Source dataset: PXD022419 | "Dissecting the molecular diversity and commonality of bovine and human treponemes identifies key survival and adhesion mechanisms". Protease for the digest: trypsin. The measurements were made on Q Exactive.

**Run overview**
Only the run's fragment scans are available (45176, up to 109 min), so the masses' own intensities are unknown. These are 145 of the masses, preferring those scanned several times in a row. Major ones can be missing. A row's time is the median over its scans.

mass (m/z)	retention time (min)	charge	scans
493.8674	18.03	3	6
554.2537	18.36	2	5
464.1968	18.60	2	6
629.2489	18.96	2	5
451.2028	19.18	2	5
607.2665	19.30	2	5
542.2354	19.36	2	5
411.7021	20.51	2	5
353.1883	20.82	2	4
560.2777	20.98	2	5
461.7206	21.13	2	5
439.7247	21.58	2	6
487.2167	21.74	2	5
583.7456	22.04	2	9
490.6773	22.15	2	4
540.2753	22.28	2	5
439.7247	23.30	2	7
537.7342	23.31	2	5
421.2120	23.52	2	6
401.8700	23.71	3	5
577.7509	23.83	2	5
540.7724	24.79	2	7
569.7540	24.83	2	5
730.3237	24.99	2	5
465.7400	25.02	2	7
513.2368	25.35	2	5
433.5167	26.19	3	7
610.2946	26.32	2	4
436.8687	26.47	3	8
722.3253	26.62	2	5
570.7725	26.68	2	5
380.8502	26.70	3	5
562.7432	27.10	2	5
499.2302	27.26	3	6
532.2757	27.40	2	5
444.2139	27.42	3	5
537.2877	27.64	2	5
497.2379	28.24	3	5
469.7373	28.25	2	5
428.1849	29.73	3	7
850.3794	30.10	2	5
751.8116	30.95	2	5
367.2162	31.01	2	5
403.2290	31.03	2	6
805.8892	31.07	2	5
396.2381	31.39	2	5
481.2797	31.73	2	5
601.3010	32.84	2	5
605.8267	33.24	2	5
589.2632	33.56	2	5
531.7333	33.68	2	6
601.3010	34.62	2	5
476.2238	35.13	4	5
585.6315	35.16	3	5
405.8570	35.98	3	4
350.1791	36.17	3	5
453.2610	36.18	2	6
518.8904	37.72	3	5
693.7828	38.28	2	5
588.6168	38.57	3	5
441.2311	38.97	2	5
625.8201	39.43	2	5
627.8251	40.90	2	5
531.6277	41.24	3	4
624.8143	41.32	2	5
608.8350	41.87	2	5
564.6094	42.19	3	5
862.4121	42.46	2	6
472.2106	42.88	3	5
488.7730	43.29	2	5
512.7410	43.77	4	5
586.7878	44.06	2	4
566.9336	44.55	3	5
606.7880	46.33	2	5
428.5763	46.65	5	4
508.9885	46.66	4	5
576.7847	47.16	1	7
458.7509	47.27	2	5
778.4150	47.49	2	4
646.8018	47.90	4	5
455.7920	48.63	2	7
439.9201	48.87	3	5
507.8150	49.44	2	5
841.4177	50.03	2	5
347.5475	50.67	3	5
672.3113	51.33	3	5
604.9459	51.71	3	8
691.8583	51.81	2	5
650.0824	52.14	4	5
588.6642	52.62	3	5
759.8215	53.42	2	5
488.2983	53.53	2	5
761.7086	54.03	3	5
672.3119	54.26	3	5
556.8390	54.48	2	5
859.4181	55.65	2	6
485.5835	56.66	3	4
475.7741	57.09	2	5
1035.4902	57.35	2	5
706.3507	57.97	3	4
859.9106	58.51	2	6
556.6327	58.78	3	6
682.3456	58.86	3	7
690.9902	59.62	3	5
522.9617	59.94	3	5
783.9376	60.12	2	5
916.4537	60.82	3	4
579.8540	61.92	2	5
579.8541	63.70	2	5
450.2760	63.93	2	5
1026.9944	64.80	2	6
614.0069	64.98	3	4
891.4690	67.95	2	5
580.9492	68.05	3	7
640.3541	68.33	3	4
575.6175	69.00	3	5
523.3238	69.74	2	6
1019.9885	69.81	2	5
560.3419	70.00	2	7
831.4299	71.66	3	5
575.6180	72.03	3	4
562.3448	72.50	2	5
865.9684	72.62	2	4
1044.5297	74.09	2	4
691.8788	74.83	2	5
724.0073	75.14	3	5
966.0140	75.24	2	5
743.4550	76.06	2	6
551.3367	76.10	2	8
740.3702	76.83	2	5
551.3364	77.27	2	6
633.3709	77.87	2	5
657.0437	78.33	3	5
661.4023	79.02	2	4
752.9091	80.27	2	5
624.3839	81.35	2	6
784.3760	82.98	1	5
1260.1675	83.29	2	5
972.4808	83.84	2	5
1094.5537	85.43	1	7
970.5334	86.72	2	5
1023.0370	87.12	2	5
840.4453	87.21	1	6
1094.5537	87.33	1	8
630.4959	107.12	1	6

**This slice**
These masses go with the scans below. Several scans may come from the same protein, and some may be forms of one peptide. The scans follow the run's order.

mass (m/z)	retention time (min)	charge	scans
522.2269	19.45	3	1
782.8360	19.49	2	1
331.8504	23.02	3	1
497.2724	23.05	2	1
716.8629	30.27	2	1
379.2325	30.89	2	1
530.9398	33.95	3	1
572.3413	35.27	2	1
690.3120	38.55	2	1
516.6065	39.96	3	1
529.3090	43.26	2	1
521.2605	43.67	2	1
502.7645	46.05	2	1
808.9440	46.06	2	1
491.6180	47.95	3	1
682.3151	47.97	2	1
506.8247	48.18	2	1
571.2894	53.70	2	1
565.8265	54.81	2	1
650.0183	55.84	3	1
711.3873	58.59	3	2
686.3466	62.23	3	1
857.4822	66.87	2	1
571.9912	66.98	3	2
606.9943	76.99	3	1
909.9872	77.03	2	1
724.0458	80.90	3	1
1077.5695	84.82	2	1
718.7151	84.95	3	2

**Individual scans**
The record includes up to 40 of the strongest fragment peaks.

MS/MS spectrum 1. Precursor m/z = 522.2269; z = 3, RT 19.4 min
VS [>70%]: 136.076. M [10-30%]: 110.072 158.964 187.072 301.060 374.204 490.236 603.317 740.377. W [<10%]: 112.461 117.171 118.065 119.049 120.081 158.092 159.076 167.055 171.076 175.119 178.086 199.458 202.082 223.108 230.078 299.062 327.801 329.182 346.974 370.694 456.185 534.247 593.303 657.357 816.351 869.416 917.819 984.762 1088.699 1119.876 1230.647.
Identified fragments:
175.119 → y1 +R
490.236 → y4 +NSN
603.317 → y5 +I
740.377 → y6 +H
370.694 → y6++
869.416 → y7 +E
158.092 → y1-NH3
534.247 → y9-H2O++
223.108 → a2
202.082 → internal NS
230.078 → internal DN
110.072 → Imm-H
136.076 → Imm-Y
Shortlist:
- YSDNSEEHINSNR, 0.90
Source protein: Lipoprotein (TPE_1487, S5ZN13, Treponema pedis)

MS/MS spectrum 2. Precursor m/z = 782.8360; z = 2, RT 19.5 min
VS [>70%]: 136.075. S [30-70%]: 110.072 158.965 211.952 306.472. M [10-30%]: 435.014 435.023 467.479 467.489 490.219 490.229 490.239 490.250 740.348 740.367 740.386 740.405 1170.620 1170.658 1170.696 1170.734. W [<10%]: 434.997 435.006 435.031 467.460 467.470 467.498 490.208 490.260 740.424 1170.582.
Identified fragments:
490.239 → y4
740.386 → y6 +HI
110.072 → Imm-H
136.075 → Imm-Y
Shortlist:
- YSDNSEEHINSNR, 0.60
Source protein: Lipoprotein (TPE_1487, S5ZN13, Treponema pedis), if the peptide is right

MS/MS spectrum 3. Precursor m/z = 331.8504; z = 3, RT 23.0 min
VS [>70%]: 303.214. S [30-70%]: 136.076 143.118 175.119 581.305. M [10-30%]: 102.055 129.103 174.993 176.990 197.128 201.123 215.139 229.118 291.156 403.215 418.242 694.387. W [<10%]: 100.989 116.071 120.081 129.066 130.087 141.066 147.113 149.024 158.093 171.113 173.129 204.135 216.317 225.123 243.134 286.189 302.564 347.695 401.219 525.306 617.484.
Identified fragments:
175.119 → y1 +R
303.214 → y2 +K
418.242 → y3 +D
581.305 → y4 +Y
291.156 → y4++
694.387 → y5 +L
347.695 → y5++
171.113 → b2 +AV
158.093 → y1-NH3
286.189 → y2-NH3
401.219 → y3-NH3
403.215 → y6-H2O++
143.118 → a2
201.123 → internal VE-CO
215.139 → internal EL-CO
225.123 → internal EL-H2O
229.118 → internal VE
243.134 → internal EL
102.055 → Imm-E
136.076 → Imm-Y
Shortlist:
- AVELYDKR, 0.99
Source protein: Serine--tRNA ligase (serS, S6A8Q3, Treponema pedis)

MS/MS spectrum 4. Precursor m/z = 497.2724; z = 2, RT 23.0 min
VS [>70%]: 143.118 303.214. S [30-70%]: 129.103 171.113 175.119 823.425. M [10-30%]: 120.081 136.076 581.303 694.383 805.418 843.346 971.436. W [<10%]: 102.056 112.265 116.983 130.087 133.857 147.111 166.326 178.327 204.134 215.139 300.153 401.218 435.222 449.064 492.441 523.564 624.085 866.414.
The same neutral mass as scan 3, in a different charge state and at about the same time. Shared peaks include scan 3's b2, y1, y2, y4 and y5.
Identified fragments:
175.119 → y1 +R
303.214 → y2 +K
581.303 → y4 +YD
694.383 → y5 +L
823.425 → y6 +E
171.113 → b2 +AV
300.153 → b3 +E
401.218 → y3-NH3
805.418 → y6-H2O
143.118 → a2
102.056 → Imm-E
136.076 → Imm-Y
Shortlist:
- AVELYDKR, 0.99
Source protein: Serine--tRNA ligase (serS, S6A8Q3, Treponema pedis)

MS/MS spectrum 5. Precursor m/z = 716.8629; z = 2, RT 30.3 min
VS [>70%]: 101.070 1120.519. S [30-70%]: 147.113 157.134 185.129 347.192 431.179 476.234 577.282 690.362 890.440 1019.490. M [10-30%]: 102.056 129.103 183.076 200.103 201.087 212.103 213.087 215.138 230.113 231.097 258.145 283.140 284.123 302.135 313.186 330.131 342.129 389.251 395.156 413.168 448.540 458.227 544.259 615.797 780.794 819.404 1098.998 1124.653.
Identified fragments:
147.113 → y1 +K
347.192 → y3 +AE
476.234 → y4 +E
577.282 → y5 +T
690.362 → y6 +L
819.404 → y7 +E
890.440 → y8 +A
1019.490 → y9 +E
1120.519 → y10 +T
185.129 → b2 +IA
313.186 → b3 +Q
129.103 → y1-H2O
258.145 → y2-H2O
458.227 → y4-H2O
615.797 → y11-H2O++
157.134 → a2
183.076 → internal EA-H2O
200.103 → internal AQ
201.087 → internal EA
212.103 → internal QT-H2O
213.087 → internal TE-H2O
215.138 → internal LT
230.113 → internal QT
231.097 → internal TE
284.123 → internal TEA-H2O
302.135 → internal TEA
330.131 → internal EAE
431.179 → internal TEAE
101.070 → Imm-Q
102.056 → Imm-E
Shortlist:
- IAQTEAELTEAEK, 0.99
Source protein: Serine--tRNA ligase (serS, S6A8Q3, Treponema pedis)

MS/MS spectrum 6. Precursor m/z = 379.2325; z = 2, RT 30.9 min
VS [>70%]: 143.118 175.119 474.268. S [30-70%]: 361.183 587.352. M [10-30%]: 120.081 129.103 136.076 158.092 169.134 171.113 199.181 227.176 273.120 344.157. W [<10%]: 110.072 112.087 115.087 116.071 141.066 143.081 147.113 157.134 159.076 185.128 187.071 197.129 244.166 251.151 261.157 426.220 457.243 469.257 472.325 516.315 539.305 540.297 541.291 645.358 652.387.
Identified fragments:
175.119 → y1 +R
361.183 → y3 +AD
474.268 → y4 +I
587.352 → y5 +I
171.113 → b2 +GI
158.092 → y1-NH3
273.120 → y2-NH3
344.157 → y3-NH3
457.243 → y4-NH3
143.118 → a2
157.134 → internal IA-CO
159.076 → internal AD-CO
185.128 → internal IA
187.071 → internal AD
199.181 → internal II-CO
227.176 → internal II
112.087 → Imm-R-NH3
Shortlist:
- GIIIADR, 0.70
Source protein: Methyl-accepting chemotaxis protein (HMPREF9195_00703, A0AA87TFD2, Treponema medium), if the peptide is right

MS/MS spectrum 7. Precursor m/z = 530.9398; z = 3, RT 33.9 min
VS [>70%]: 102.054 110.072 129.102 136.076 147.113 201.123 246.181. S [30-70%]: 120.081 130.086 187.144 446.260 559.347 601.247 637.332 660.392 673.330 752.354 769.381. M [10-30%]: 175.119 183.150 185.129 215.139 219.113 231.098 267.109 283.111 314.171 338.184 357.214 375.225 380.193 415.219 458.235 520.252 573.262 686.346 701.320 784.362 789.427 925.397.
Identified fragments:
147.113 → y1 +K
246.181 → y2 +V
375.225 → y3 +E
446.260 → y4 +A
559.347 → y5 +L
660.392 → y6 +T
789.427 → y7 +E
380.193 → b3 +IEH
701.320 → b6 +TGY
673.330 → b12++
129.102 → y1-H2O
130.086 → y1-NH3
357.214 → y3-H2O
520.252 → b5-H2O
784.362 → b7-H2O
215.139 → a2
185.129 → internal LA
231.098 → internal TE
267.109 → internal EH
314.171 → internal LAE
415.219 → internal ETLA
102.054 → Imm-E
110.072 → Imm-H
136.076 → Imm-Y
Shortlist:
- IEHTGYTETLAEVK, 0.99
Source protein: Lipoprotein (TPE_1487, S5ZN13, Treponema pedis)

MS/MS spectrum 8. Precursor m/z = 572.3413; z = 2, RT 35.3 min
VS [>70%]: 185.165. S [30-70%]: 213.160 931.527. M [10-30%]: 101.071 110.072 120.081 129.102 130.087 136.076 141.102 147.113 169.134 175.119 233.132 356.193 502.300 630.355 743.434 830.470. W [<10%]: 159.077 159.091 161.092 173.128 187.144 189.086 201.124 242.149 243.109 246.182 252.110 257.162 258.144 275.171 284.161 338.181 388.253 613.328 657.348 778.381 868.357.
Identified fragments:
147.113 → y1 +K
275.171 → y2 +Q
388.253 → y3 +L
502.300 → y4 +N
630.355 → y5 +Q
743.434 → y6 +L
830.470 → y7 +S
931.527 → y8 +T
213.160 → b2 +LV
129.102 → y1-H2O
130.087 → y1-NH3
257.162 → y2-H2O
258.144 → y2-NH3
613.328 → y5-NH3
185.165 → a2
161.092 → internal TS-CO
173.128 → internal VT-CO
189.086 → internal TS
201.124 → internal VT
242.149 → internal LQ
243.109 → internal QN
356.193 → internal LQN
101.071 → Imm-Q
Shortlist:
- LVTSLQNLQK, 0.99
Source protein: Serine--tRNA ligase (serS, S6A8Q3, Treponema pedis)

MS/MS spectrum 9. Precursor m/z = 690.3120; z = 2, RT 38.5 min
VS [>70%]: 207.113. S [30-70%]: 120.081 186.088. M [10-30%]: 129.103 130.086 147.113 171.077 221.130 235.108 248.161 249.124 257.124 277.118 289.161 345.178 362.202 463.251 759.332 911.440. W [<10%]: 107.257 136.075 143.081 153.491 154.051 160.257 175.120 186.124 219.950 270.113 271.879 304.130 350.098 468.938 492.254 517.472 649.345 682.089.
Identified fragments:
147.113 → y1 +K
248.161 → y2 +T
362.202 → y3 +N
463.251 → y4 +T
649.345 → y6 +SV
911.440 → y8 +DF
235.108 → b2 +SF
129.103 → y1-H2O
130.086 → y1-NH3
345.178 → y3-NH3
304.130 → b3-H2O
207.113 → a2
120.081 → Imm-F
Shortlist:
- SFSM[+15.9949]DFSVTNTK, 0.99
Source protein: Lipoprotein (TPE_1487, S5ZN13, Treponema pedis)

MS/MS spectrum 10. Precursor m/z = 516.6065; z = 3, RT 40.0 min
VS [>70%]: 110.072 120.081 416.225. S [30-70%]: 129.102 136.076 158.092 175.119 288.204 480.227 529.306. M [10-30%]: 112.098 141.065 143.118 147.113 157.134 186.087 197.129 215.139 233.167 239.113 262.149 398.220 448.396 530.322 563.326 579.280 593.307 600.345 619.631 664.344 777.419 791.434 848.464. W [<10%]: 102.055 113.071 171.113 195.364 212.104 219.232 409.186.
Identified fragments:
175.119 → y1 +R
262.149 → y2 +S
409.186 → y3 +M[+15.9949]
480.227 → y4 +A
593.307 → y5 +I
664.344 → y6 +A
398.220 → b3 +FLH
158.092 → y1-NH3
416.225 → y4-CH4SO
529.306 → y5-CH4SO
600.345 → y6-CH4SO
233.167 → a2
110.072 → Imm-H
120.081 → Imm-F
Shortlist:
- FLHTLNGTAIAM[+15.9949]SR, 0.99
Source protein: Serine--tRNA ligase (serS, S6A8Q3, Treponema pedis)

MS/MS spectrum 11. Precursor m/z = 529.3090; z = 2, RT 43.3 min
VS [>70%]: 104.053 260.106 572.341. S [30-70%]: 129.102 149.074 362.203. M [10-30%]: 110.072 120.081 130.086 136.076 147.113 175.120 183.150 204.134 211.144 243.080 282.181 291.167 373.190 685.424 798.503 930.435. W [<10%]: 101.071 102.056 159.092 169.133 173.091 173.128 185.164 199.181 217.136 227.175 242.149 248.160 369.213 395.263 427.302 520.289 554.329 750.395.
Identified fragments:
147.113 → y1 +K
204.134 → y2 +G
291.167 → y3 +S
362.203 → y4 +A
572.341 → y6 +PI
685.424 → y7 +I
798.503 → y8 +I
260.106 → b2 +MQ
373.190 → b3 +I
129.102 → y1-H2O
130.086 → y1-NH3
554.329 → y6-H2O
243.080 → b2-NH3
183.150 → internal IP-CO
199.181 → internal II-CO
211.144 → internal IP
227.175 → internal II
242.149 → internal QI
282.181 → internal PIA
369.213 → internal PIAS
395.263 → internal IPIA
101.071 → Imm-Q
104.053 → Imm-M
Shortlist:
- MQIIPIASGK, 0.99
Source protein: CobQ/CobB/MinD/ParA nucleotide binding domain-containing protein (HMPREF9195_01538, A0AA87NQU1, Treponema medium)

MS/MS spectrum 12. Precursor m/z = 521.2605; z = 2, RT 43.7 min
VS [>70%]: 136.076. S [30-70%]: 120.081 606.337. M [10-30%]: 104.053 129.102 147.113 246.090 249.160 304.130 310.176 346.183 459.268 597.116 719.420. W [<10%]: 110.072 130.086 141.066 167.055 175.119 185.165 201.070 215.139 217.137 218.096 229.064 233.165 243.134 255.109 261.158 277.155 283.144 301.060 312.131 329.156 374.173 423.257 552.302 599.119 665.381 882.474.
Identified fragments:
147.113 → y1 +K
310.176 → y2 +Y
423.257 → y3 +I
552.302 → y4 +E
665.381 → y5 +I
246.090 → b2 +MN
129.102 → y1-H2O
130.086 → y1-NH3
229.064 → b2-NH3
218.096 → a2
374.173 → internal MIE
104.053 → Imm-M
136.076 → Imm-Y
Shortlist:
- MNMIEIYK, 0.99
Source protein: Lipoprotein (TPE_1487, S5ZN13, Treponema pedis)

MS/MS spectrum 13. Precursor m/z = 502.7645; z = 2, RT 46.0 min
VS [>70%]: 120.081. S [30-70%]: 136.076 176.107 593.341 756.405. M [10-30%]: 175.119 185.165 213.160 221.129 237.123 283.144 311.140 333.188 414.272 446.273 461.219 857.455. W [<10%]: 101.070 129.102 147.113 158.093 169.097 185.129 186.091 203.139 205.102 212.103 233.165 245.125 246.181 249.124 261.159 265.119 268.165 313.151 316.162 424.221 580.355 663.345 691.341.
Identified fragments:
175.119 → y1 +R
333.188 → y3 +AS
446.273 → y4 +L
593.341 → y5 +F
756.405 → y6 +Y
857.455 → y7 +T
249.124 → b2 +FT
158.093 → y1-NH3
245.125 → y2-NH3
316.162 → y3-NH3
221.129 → a2
185.129 → internal LA
233.165 → internal FL-CO
237.123 → internal TY-CO
261.159 → internal FL
265.119 → internal TY
283.144 → internal YF-CO
311.140 → internal YF
424.221 → internal YFL
120.081 → Imm-F
136.076 → Imm-Y
Shortlist:
- FTYFLASR, 0.99
Source protein: Lipoprotein (TPE_1487, S5ZN13, Treponema pedis)

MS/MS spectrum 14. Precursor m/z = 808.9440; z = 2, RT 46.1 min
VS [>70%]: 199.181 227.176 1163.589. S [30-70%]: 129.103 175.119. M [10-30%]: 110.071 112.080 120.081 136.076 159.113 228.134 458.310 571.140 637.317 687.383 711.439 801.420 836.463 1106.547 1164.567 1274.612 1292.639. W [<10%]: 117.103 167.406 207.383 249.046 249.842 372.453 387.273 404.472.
Identified fragments:
175.119 → y1 +R
387.273 → y3 +VL
458.310 → y4 +A
687.383 → y6 +ND
801.420 → y7 +N
1106.547 → y10 +GTF
1163.589 → y11 +G
227.176 → b2 +II
1274.612 → y12-NH3
637.317 → y12-H2O++
199.181 → a2
228.134 → internal VQ
120.081 → Imm-F
Shortlist:
- IIVQGGTFNNDAVLR, 0.99
Source protein: a variant or close relative of 2-hydroxyacyl-CoA dehydratase (FUT82_00075, A0AAF1DB93, Treponema phagedenis)

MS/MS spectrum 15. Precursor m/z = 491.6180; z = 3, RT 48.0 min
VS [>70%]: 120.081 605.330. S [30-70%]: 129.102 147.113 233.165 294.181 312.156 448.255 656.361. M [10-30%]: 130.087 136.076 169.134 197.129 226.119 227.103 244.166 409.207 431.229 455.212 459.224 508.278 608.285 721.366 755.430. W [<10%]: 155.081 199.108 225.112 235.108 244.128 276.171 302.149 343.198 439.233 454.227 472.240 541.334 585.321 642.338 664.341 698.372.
Identified fragments:
147.113 → y1 +K
294.181 → y2 +F
409.207 → y3 +D
508.278 → y4 +V
605.330 → y5 +P
343.198 → b3 +VDK
472.240 → b4 +E
585.321 → b5 +I
656.361 → b6 +A
755.430 → b7 +V
129.102 → y1-H2O
130.087 → y1-NH3
276.171 → y2-H2O
454.227 → b4-H2O
455.212 → b4-NH3
169.134 → internal PV-CO
197.129 → internal PV
244.128 → internal DK
312.156 → internal PVD
459.224 → internal PVDF
120.081 → Imm-F
Shortlist:
- VDKEIAVIPVDFK, 0.99
Source protein: Lipoprotein (TPE_1487, S5ZN13, Treponema pedis)

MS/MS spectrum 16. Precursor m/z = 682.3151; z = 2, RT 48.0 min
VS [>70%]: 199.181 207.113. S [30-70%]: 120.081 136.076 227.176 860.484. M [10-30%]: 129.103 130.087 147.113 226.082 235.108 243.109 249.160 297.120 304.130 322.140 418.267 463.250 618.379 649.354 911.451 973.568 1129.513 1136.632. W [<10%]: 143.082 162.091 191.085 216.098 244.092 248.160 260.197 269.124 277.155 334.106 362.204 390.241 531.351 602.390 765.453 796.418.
Relative to scan 9, this peptide measures about 15.99 Da lighter. Shared peaks include scan 9's b2, y1, y2, y3, y4, y6 and y8.
Identified fragments:
147.113 → y1 +K
248.160 → y2 +T
362.204 → y3 +N
463.250 → y4 +T
649.354 → y6 +SV
796.418 → y7 +F
911.451 → y8 +D
1129.513 → y10 +SM
235.108 → b2 +SF
322.140 → b3 +S
129.103 → y1-H2O
130.087 → y1-NH3
304.130 → b3-H2O
207.113 → a2
334.106 → internal SMD
120.081 → Imm-F
Shortlist:
- SFSMDFSVTNTK, 0.99
Source protein: Lipoprotein (TPE_1487, S5ZN13, Treponema pedis)

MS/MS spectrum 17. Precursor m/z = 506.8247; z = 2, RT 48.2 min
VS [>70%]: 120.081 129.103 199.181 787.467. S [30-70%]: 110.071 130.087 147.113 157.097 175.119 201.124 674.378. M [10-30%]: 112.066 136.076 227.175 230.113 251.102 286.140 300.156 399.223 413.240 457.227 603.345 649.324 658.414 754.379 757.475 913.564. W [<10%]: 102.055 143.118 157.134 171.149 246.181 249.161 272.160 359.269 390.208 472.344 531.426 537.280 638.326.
Identified fragments:
147.113 → y1 +K
246.181 → y2 +V
359.269 → y3 +L
472.344 → y4 +I
658.414 → y6 +GE
757.475 → y7 +V
913.564 → y9 +GV
157.097 → b2 +VG
130.087 → y1-NH3
129.103 → a2
286.140 → internal VGE
300.156 → internal GEI
399.223 → internal VGEI
413.240 → internal GEIL
102.055 → Imm-E
Shortlist:
- VGVVGEILVK, 0.99
Source protein: 2-hydroxyacyl-CoA dehydratase (FUT82_00075, A0AAF1DB93, Treponema phagedenis)

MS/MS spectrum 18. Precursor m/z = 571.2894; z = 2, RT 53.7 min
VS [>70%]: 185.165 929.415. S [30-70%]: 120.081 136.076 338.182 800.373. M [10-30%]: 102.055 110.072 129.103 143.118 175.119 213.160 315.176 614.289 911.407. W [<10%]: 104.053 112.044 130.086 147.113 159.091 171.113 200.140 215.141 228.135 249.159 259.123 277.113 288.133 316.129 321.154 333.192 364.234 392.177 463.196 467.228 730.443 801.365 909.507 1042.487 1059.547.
Identified fragments:
175.119 → y1 +R
338.182 → y2 +Y
467.228 → y3 +E
614.289 → y4 +F
800.373 → y5 +W
929.415 → y6 +E
213.160 → b2 +VI
321.154 → y2-NH3
392.177 → y5-NH3++
911.407 → y6-H2O
185.165 → a2
288.133 → internal EW-CO
316.129 → internal EW
463.196 → internal EWF
102.055 → Imm-E
120.081 → Imm-F
136.076 → Imm-Y
159.091 → Imm-W
Shortlist:
- VIEWFEYR, 0.99
Source protein: Lipoprotein (TPE_1487, S5ZN13, Treponema pedis)

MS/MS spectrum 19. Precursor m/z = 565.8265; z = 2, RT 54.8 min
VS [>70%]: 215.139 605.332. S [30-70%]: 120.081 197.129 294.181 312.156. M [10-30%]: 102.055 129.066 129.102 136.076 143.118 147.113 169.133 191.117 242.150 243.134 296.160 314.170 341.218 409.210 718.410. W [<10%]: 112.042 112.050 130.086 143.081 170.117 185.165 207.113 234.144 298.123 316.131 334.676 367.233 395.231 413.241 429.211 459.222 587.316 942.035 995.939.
Against scan 15, the neutral mass is about 342.19 Da lighter. The peaks in common include scan 15's y1, y2, y3 and y5. Shifted by that mass: that scan's b5 to 243.134 (b2 here), b6 to 314.170 (b3 here), b7 to 413.241 (b4 here).
Identified fragments:
147.113 → y1 +K
294.181 → y2 +F
409.210 → y3 +D
605.332 → y5 +PV
718.410 → y6 +I
243.134 → b2 +EI
314.170 → b3 +A
413.241 → b4 +V
129.102 → y1-H2O
130.086 → y1-NH3
587.316 → y5-H2O
296.160 → b3-H2O
395.231 → b4-H2O
102.055 → a1
215.139 → a2
169.133 → internal PV-CO
197.129 → internal PV
312.156 → internal PVD
459.222 → internal PVDF
120.081 → Imm-F
Shortlist:
- EIAVIPVDFK, 0.99
Source protein: Lipoprotein (TPE_1487, S5ZN13, Treponema pedis)

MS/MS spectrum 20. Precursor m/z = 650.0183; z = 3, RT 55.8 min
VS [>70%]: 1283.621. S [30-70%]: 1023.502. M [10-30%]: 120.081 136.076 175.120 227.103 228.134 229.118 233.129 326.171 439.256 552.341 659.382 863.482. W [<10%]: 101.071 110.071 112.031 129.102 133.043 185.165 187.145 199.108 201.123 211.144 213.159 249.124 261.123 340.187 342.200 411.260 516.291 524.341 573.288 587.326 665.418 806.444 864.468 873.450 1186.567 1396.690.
Identified fragments:
175.120 → y1 +R
659.382 → y5
806.444 → y6 +F
863.482 → y7 +G
1023.502 → y8 +C[+57.0215]
1186.567 → y9 +Y
1283.621 → y10 +P
1396.690 → y11 +I
211.144 → b2 +IP
340.187 → b3 +E
439.256 → b4 +V
552.341 → b5 +L
665.418 → b6 +I
411.260 → a4
524.341 → a5
185.165 → internal VL-CO
199.108 → internal PE-CO
201.123 → internal EV-CO
213.159 → internal VL
227.103 → internal PE
229.118 → internal EV
233.129 → internal PY-CO
261.123 → internal PY
326.171 → internal PEV
342.200 → internal EVL
120.081 → Imm-F
133.043 → Imm-C(cam)
136.076 → Imm-Y
Shortlist:
- IPEVLIPYC[+57.0215]GFNEIKR, 0.99
Source protein: Serine--tRNA ligase (serS, S6A8Q3, Treponema pedis)

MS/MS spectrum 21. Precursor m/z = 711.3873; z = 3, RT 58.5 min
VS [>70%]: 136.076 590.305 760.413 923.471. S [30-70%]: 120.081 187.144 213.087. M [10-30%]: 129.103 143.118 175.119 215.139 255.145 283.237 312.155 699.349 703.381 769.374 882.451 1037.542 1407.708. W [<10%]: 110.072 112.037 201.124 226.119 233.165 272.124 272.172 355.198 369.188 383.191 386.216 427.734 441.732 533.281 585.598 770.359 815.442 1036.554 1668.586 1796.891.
Identified fragments:
175.119 → y1 +R
272.172 → y2 +P
386.216 → y3 +N
533.281 → y4 +F
590.305 → y5 +G
703.381 → y6 +I
760.413 → y7 +G
923.471 → y8 +Y
1036.554 → y9 +L
1407.708 → y12 +EEI
215.139 → b2 +IT
427.734 → b8++
255.145 → y2-NH3
369.188 → y3-NH3
187.144 → a2
213.087 → internal PD
312.155 → internal PDV
383.191 → internal PDVA
120.081 → Imm-F
136.076 → Imm-Y
Shortlist:
- ITPDVAKEEILYGIGFNPR, 0.99
Source protein: Serine--tRNA ligase (serS, S6A8Q3, Treponema pedis)

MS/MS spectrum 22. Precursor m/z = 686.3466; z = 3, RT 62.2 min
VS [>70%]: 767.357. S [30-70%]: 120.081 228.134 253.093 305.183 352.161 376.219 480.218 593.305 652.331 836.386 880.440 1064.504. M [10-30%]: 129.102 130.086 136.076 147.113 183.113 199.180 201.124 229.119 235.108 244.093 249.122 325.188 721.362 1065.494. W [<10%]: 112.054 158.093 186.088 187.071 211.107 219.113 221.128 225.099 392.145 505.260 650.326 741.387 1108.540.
Identified fragments:
147.113 → y1 +K
305.183 → y3 +GT
376.219 → y4 +A
505.260 → y5 +E
652.331 → y6 +F
767.357 → y7 +D
880.440 → y8 +I
253.093 → b2 +DH
352.161 → b3 +V
480.218 → b4 +Q
593.305 → b5 +L
650.326 → b6 +G
721.362 → b7 +A
836.386 → b8 +D
1064.504 → b10 +LD
129.102 → y1-H2O
130.086 → y1-NH3
225.099 → a2
187.071 → internal AD
201.124 → internal DL-CO
228.134 → internal VQ
229.119 → internal DL
244.093 → internal GAD
392.145 → internal DFE
120.081 → Imm-F
Shortlist:
- DHVQLGADLDLIDFEAGTK, 0.99
Source protein: Serine--tRNA ligase (serS, S6A8Q3, Treponema pedis)

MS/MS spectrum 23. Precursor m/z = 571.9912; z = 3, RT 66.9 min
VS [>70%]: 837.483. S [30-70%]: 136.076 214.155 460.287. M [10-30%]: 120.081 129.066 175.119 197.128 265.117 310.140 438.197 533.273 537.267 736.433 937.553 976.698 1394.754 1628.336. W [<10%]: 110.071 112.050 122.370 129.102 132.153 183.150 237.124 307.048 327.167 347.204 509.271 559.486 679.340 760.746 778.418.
Identified fragments:
175.119 → y1 +R
347.204 → y3 +TA
460.287 → y4 +L
736.433 → y6 +YI
837.483 → y7 +T
679.340 → b6
778.418 → b7 +V
533.273 → b5-H2O
214.155 → a2
237.124 → internal TY-CO
265.117 → internal TY
310.140 → internal PPD
438.197 → internal PPDQ
537.267 → internal PPDQV
136.076 → Imm-Y
Shortlist:
- QIPPDQVVTYILTAR, 0.99
Source protein: Lipoprotein (TPE_1487, S5ZN13, Treponema pedis)

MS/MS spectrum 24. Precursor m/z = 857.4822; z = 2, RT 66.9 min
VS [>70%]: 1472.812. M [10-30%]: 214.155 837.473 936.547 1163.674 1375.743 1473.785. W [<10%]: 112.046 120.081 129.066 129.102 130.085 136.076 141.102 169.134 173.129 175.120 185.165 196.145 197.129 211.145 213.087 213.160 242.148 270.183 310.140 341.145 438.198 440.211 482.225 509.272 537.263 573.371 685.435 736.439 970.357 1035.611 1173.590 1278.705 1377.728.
Same neutral mass as scan 23, at another charge and at about the same time. Shared peaks include that scan's y1, y6 and y7.
Identified fragments:
175.120 → y1 +R
573.371 → y5
736.439 → y6 +Y
837.473 → y7 +T
936.547 → y8 +V
1035.611 → y9 +V
1163.674 → y10 +Q
1278.705 → y11 +D
1375.743 → y12 +P
1472.812 → y13 +P
242.148 → b2 +QI
214.155 → a2
211.145 → internal IP
213.087 → internal PD
310.140 → internal PPD
341.145 → internal PDQ
438.198 → internal PPDQ
440.211 → internal PDQV
537.263 → internal PPDQV
136.076 → Imm-Y
Shortlist:
- QIPPDQVVTYILTAR, 0.99
Source protein: Lipoprotein (TPE_1487, S5ZN13, Treponema pedis)

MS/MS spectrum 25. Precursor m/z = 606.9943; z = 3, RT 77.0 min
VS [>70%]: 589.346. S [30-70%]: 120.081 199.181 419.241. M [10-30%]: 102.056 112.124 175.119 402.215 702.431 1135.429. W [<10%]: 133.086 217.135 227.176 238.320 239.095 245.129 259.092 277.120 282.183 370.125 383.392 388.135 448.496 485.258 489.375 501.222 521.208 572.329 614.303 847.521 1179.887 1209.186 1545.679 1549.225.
Identified fragments:
175.119 → y1 +R
419.241 → y3 +PF
589.346 → y5 +GI
702.431 → y6 +L
227.176 → b2 +LI
485.258 → b4 +EE
614.303 → b5 +E
402.215 → y3-NH3
199.181 → a2
217.135 → internal PF-CO
245.129 → internal PF
259.092 → internal EE
277.120 → internal FE
370.125 → internal EEE-H2O
388.135 → internal EEE
501.222 → internal IEEE
102.056 → Imm-E
120.081 → Imm-F
Shortlist:
- LIEEEIFENLGIPFR, 0.99
Source protein: Serine--tRNA ligase (serS, S6A8Q3, Treponema pedis)

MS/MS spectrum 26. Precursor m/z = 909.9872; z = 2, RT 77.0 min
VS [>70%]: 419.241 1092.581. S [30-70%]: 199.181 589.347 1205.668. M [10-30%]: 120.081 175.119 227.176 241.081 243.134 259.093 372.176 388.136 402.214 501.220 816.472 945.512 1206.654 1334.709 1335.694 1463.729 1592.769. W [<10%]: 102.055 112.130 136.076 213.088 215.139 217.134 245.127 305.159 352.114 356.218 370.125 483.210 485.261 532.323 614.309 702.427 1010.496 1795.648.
Same neutral mass as scan 25, at another charge and at about the same time. Recurring here: that scan's b2, b4, b5, y1, y3, y5 and y6.
Identified fragments:
175.119 → y1 +R
419.241 → y3 +PF
532.323 → y4 +I
589.347 → y5 +G
702.427 → y6 +L
816.472 → y7 +N
945.512 → y8 +E
1092.581 → y9 +F
1205.668 → y10 +I
1334.709 → y11 +E
227.176 → b2 +LI
356.218 → b3 +E
485.261 → b4 +E
614.309 → b5 +E
305.159 → y2-NH3
402.214 → y3-NH3
199.181 → a2
215.139 → internal IE-CO
217.134 → internal PF-CO
241.081 → internal EE-H2O
243.134 → internal IE
245.127 → internal PF
259.093 → internal EE
370.125 → internal EEE-H2O
372.176 → internal IEE
388.136 → internal EEE
501.220 → internal IEEE
102.055 → Imm-E
120.081 → Imm-F
Shortlist:
- LIEEEIFENLGIPFR, 0.99
Source protein: Serine--tRNA ligase (serS, S6A8Q3, Treponema pedis)

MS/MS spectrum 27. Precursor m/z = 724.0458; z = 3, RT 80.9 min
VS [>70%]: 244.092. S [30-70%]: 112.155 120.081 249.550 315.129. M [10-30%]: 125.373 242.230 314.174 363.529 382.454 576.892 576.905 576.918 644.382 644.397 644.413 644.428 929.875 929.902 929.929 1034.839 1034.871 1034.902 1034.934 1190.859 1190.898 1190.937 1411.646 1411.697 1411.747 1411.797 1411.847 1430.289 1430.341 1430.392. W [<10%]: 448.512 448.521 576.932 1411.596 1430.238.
Identified fragments:
644.413 → y6
244.092 → b2 +NE
315.129 → b3 +A
120.081 → Imm-F
Shortlist:
- NEAVFLEQALTM[+15.9949]YGLSVLR, 0.60
Source protein: Serine--tRNA ligase (serS, S6A8Q3, Treponema pedis), if the peptide is right

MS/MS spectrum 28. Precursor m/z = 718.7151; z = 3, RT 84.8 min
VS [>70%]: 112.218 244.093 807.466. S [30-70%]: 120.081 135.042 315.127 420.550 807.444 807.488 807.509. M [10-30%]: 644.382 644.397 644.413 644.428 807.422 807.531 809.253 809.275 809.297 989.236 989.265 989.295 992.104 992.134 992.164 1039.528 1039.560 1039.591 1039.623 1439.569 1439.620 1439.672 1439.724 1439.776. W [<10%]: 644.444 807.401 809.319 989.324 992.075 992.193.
Identified fragments:
644.413 → y6
807.466 → y7 +Y
1039.560 → y9 +TM
244.093 → b2 +NE
315.127 → b3 +A
120.081 → Imm-F
Shortlist:
- NEAVFLEQALTMYGLSVLR, 0.90
Source protein: Serine--tRNA ligase (serS, S6A8Q3, Treponema pedis)

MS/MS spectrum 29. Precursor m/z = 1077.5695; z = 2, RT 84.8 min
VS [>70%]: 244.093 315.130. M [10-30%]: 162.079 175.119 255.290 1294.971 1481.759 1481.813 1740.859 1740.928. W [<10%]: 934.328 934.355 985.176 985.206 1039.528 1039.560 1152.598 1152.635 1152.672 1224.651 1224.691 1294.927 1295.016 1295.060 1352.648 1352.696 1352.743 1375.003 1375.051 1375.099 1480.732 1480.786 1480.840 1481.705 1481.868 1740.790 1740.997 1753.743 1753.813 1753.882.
Same neutral mass as scan 28, at another charge and at about the same time. Recurring here: scan 28's b2, b3 and y9.
Identified fragments:
175.119 → y1 +R
1039.560 → y9
1152.635 → y10 +L
1480.786 → y13 +EQA
1740.928 → y15 +FL
244.093 → b2 +NE
315.130 → b3 +A
Shortlist:
- NEAVFLEQALTMYGLSVLR, 0.90
Source protein: Serine--tRNA ligase (serS, S6A8Q3, Treponema pedis)

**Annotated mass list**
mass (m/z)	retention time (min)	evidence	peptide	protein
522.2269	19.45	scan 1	YSDNSEEHINSNR	Lipoprotein (S5ZN13)
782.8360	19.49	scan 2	YSDNSEEHINSNR (uncertain)	Lipoprotein (S5ZN13), if the peptide is right
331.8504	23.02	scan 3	AVELYDKR	serS
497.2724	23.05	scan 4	AVELYDKR	serS
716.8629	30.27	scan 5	IAQTEAELTEAEK	serS
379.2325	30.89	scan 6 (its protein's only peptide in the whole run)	GIIIADR (uncertain)	Methyl-accepting chemotaxis protein (A0AA87TFD2), if the peptide is right (rests on one peptide)
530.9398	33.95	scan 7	IEHTGYTETLAEVK	Lipoprotein (S5ZN13)
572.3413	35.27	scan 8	LVTSLQNLQK	serS
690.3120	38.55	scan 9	SFSM[+15.9949]DFSVTNTK	Lipoprotein (S5ZN13)
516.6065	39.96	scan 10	FLHTLNGTAIAM[+15.9949]SR	serS
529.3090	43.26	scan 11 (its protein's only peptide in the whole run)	MQIIPIASGK	CobQ/CobB/MinD/ParA nucleotide binding domain-containing protein (A0AA87NQU1) (rests on one peptide)
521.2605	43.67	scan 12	MNMIEIYK	Lipoprotein (S5ZN13)
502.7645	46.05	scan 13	FTYFLASR	Lipoprotein (S5ZN13)
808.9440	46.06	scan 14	IIVQGGTFNNDAVLR	a variant or close relative of 2-hydroxyacyl-CoA dehydratase (A0AAF1DB93)
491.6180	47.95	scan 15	VDKEIAVIPVDFK	Lipoprotein (S5ZN13)
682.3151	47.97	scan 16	SFSMDFSVTNTK	Lipoprotein (S5ZN13)
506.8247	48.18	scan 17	VGVVGEILVK	2-hydroxyacyl-CoA dehydratase (A0AAF1DB93)
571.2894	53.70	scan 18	VIEWFEYR	Lipoprotein (S5ZN13)
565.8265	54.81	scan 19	EIAVIPVDFK	Lipoprotein (S5ZN13)
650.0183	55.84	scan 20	IPEVLIPYC[+57.0215]GFNEIKR	serS
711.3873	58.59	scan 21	ITPDVAKEEILYGIGFNPR	serS
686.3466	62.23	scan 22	DHVQLGADLDLIDFEAGTK	serS
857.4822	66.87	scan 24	QIPPDQVVTYILTAR	Lipoprotein (S5ZN13)
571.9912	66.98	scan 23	QIPPDQVVTYILTAR	Lipoprotein (S5ZN13)
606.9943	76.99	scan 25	LIEEEIFENLGIPFR	serS
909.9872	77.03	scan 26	LIEEEIFENLGIPFR	serS
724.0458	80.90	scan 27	NEAVFLEQALTM[+15.9949]YGLSVLR (uncertain)	serS, if the peptide is right
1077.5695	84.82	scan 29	NEAVFLEQALTMYGLSVLR	serS
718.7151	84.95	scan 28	NEAVFLEQALTMYGLSVLR	serS

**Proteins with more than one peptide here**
- Scans 1, 7, 9, 12, 13, 15, 16, 18, 19, 23 and 24: 9 peptides of Lipoprotein (TPE_1487, S5ZN13, Treponema pedis). These scans cover residues 75-86, 150-162, 193-207, 244-251, 259-293 and 301-308 of its 325 residues. Scan 2 may belong here too.
- Scans 3, 4, 5, 8, 10, 20, 21, 22, 25, 26, 28 and 29: 9 peptides of Serine--tRNA ligase (serS, S6A8Q3, Treponema pedis). These scans cover residues 30-37, 40-49, 81-93, 138-156, 167-185, 193-211, 303-317, 378-391 and 409-424 of its 424 residues. Scan 27 may belong here too.
- Scans 14 and 17: 2 peptides of 2-hydroxyacyl-CoA dehydratase (FUT82_00075, A0AAF1DB93, Treponema phagedenis) or of its close relatives.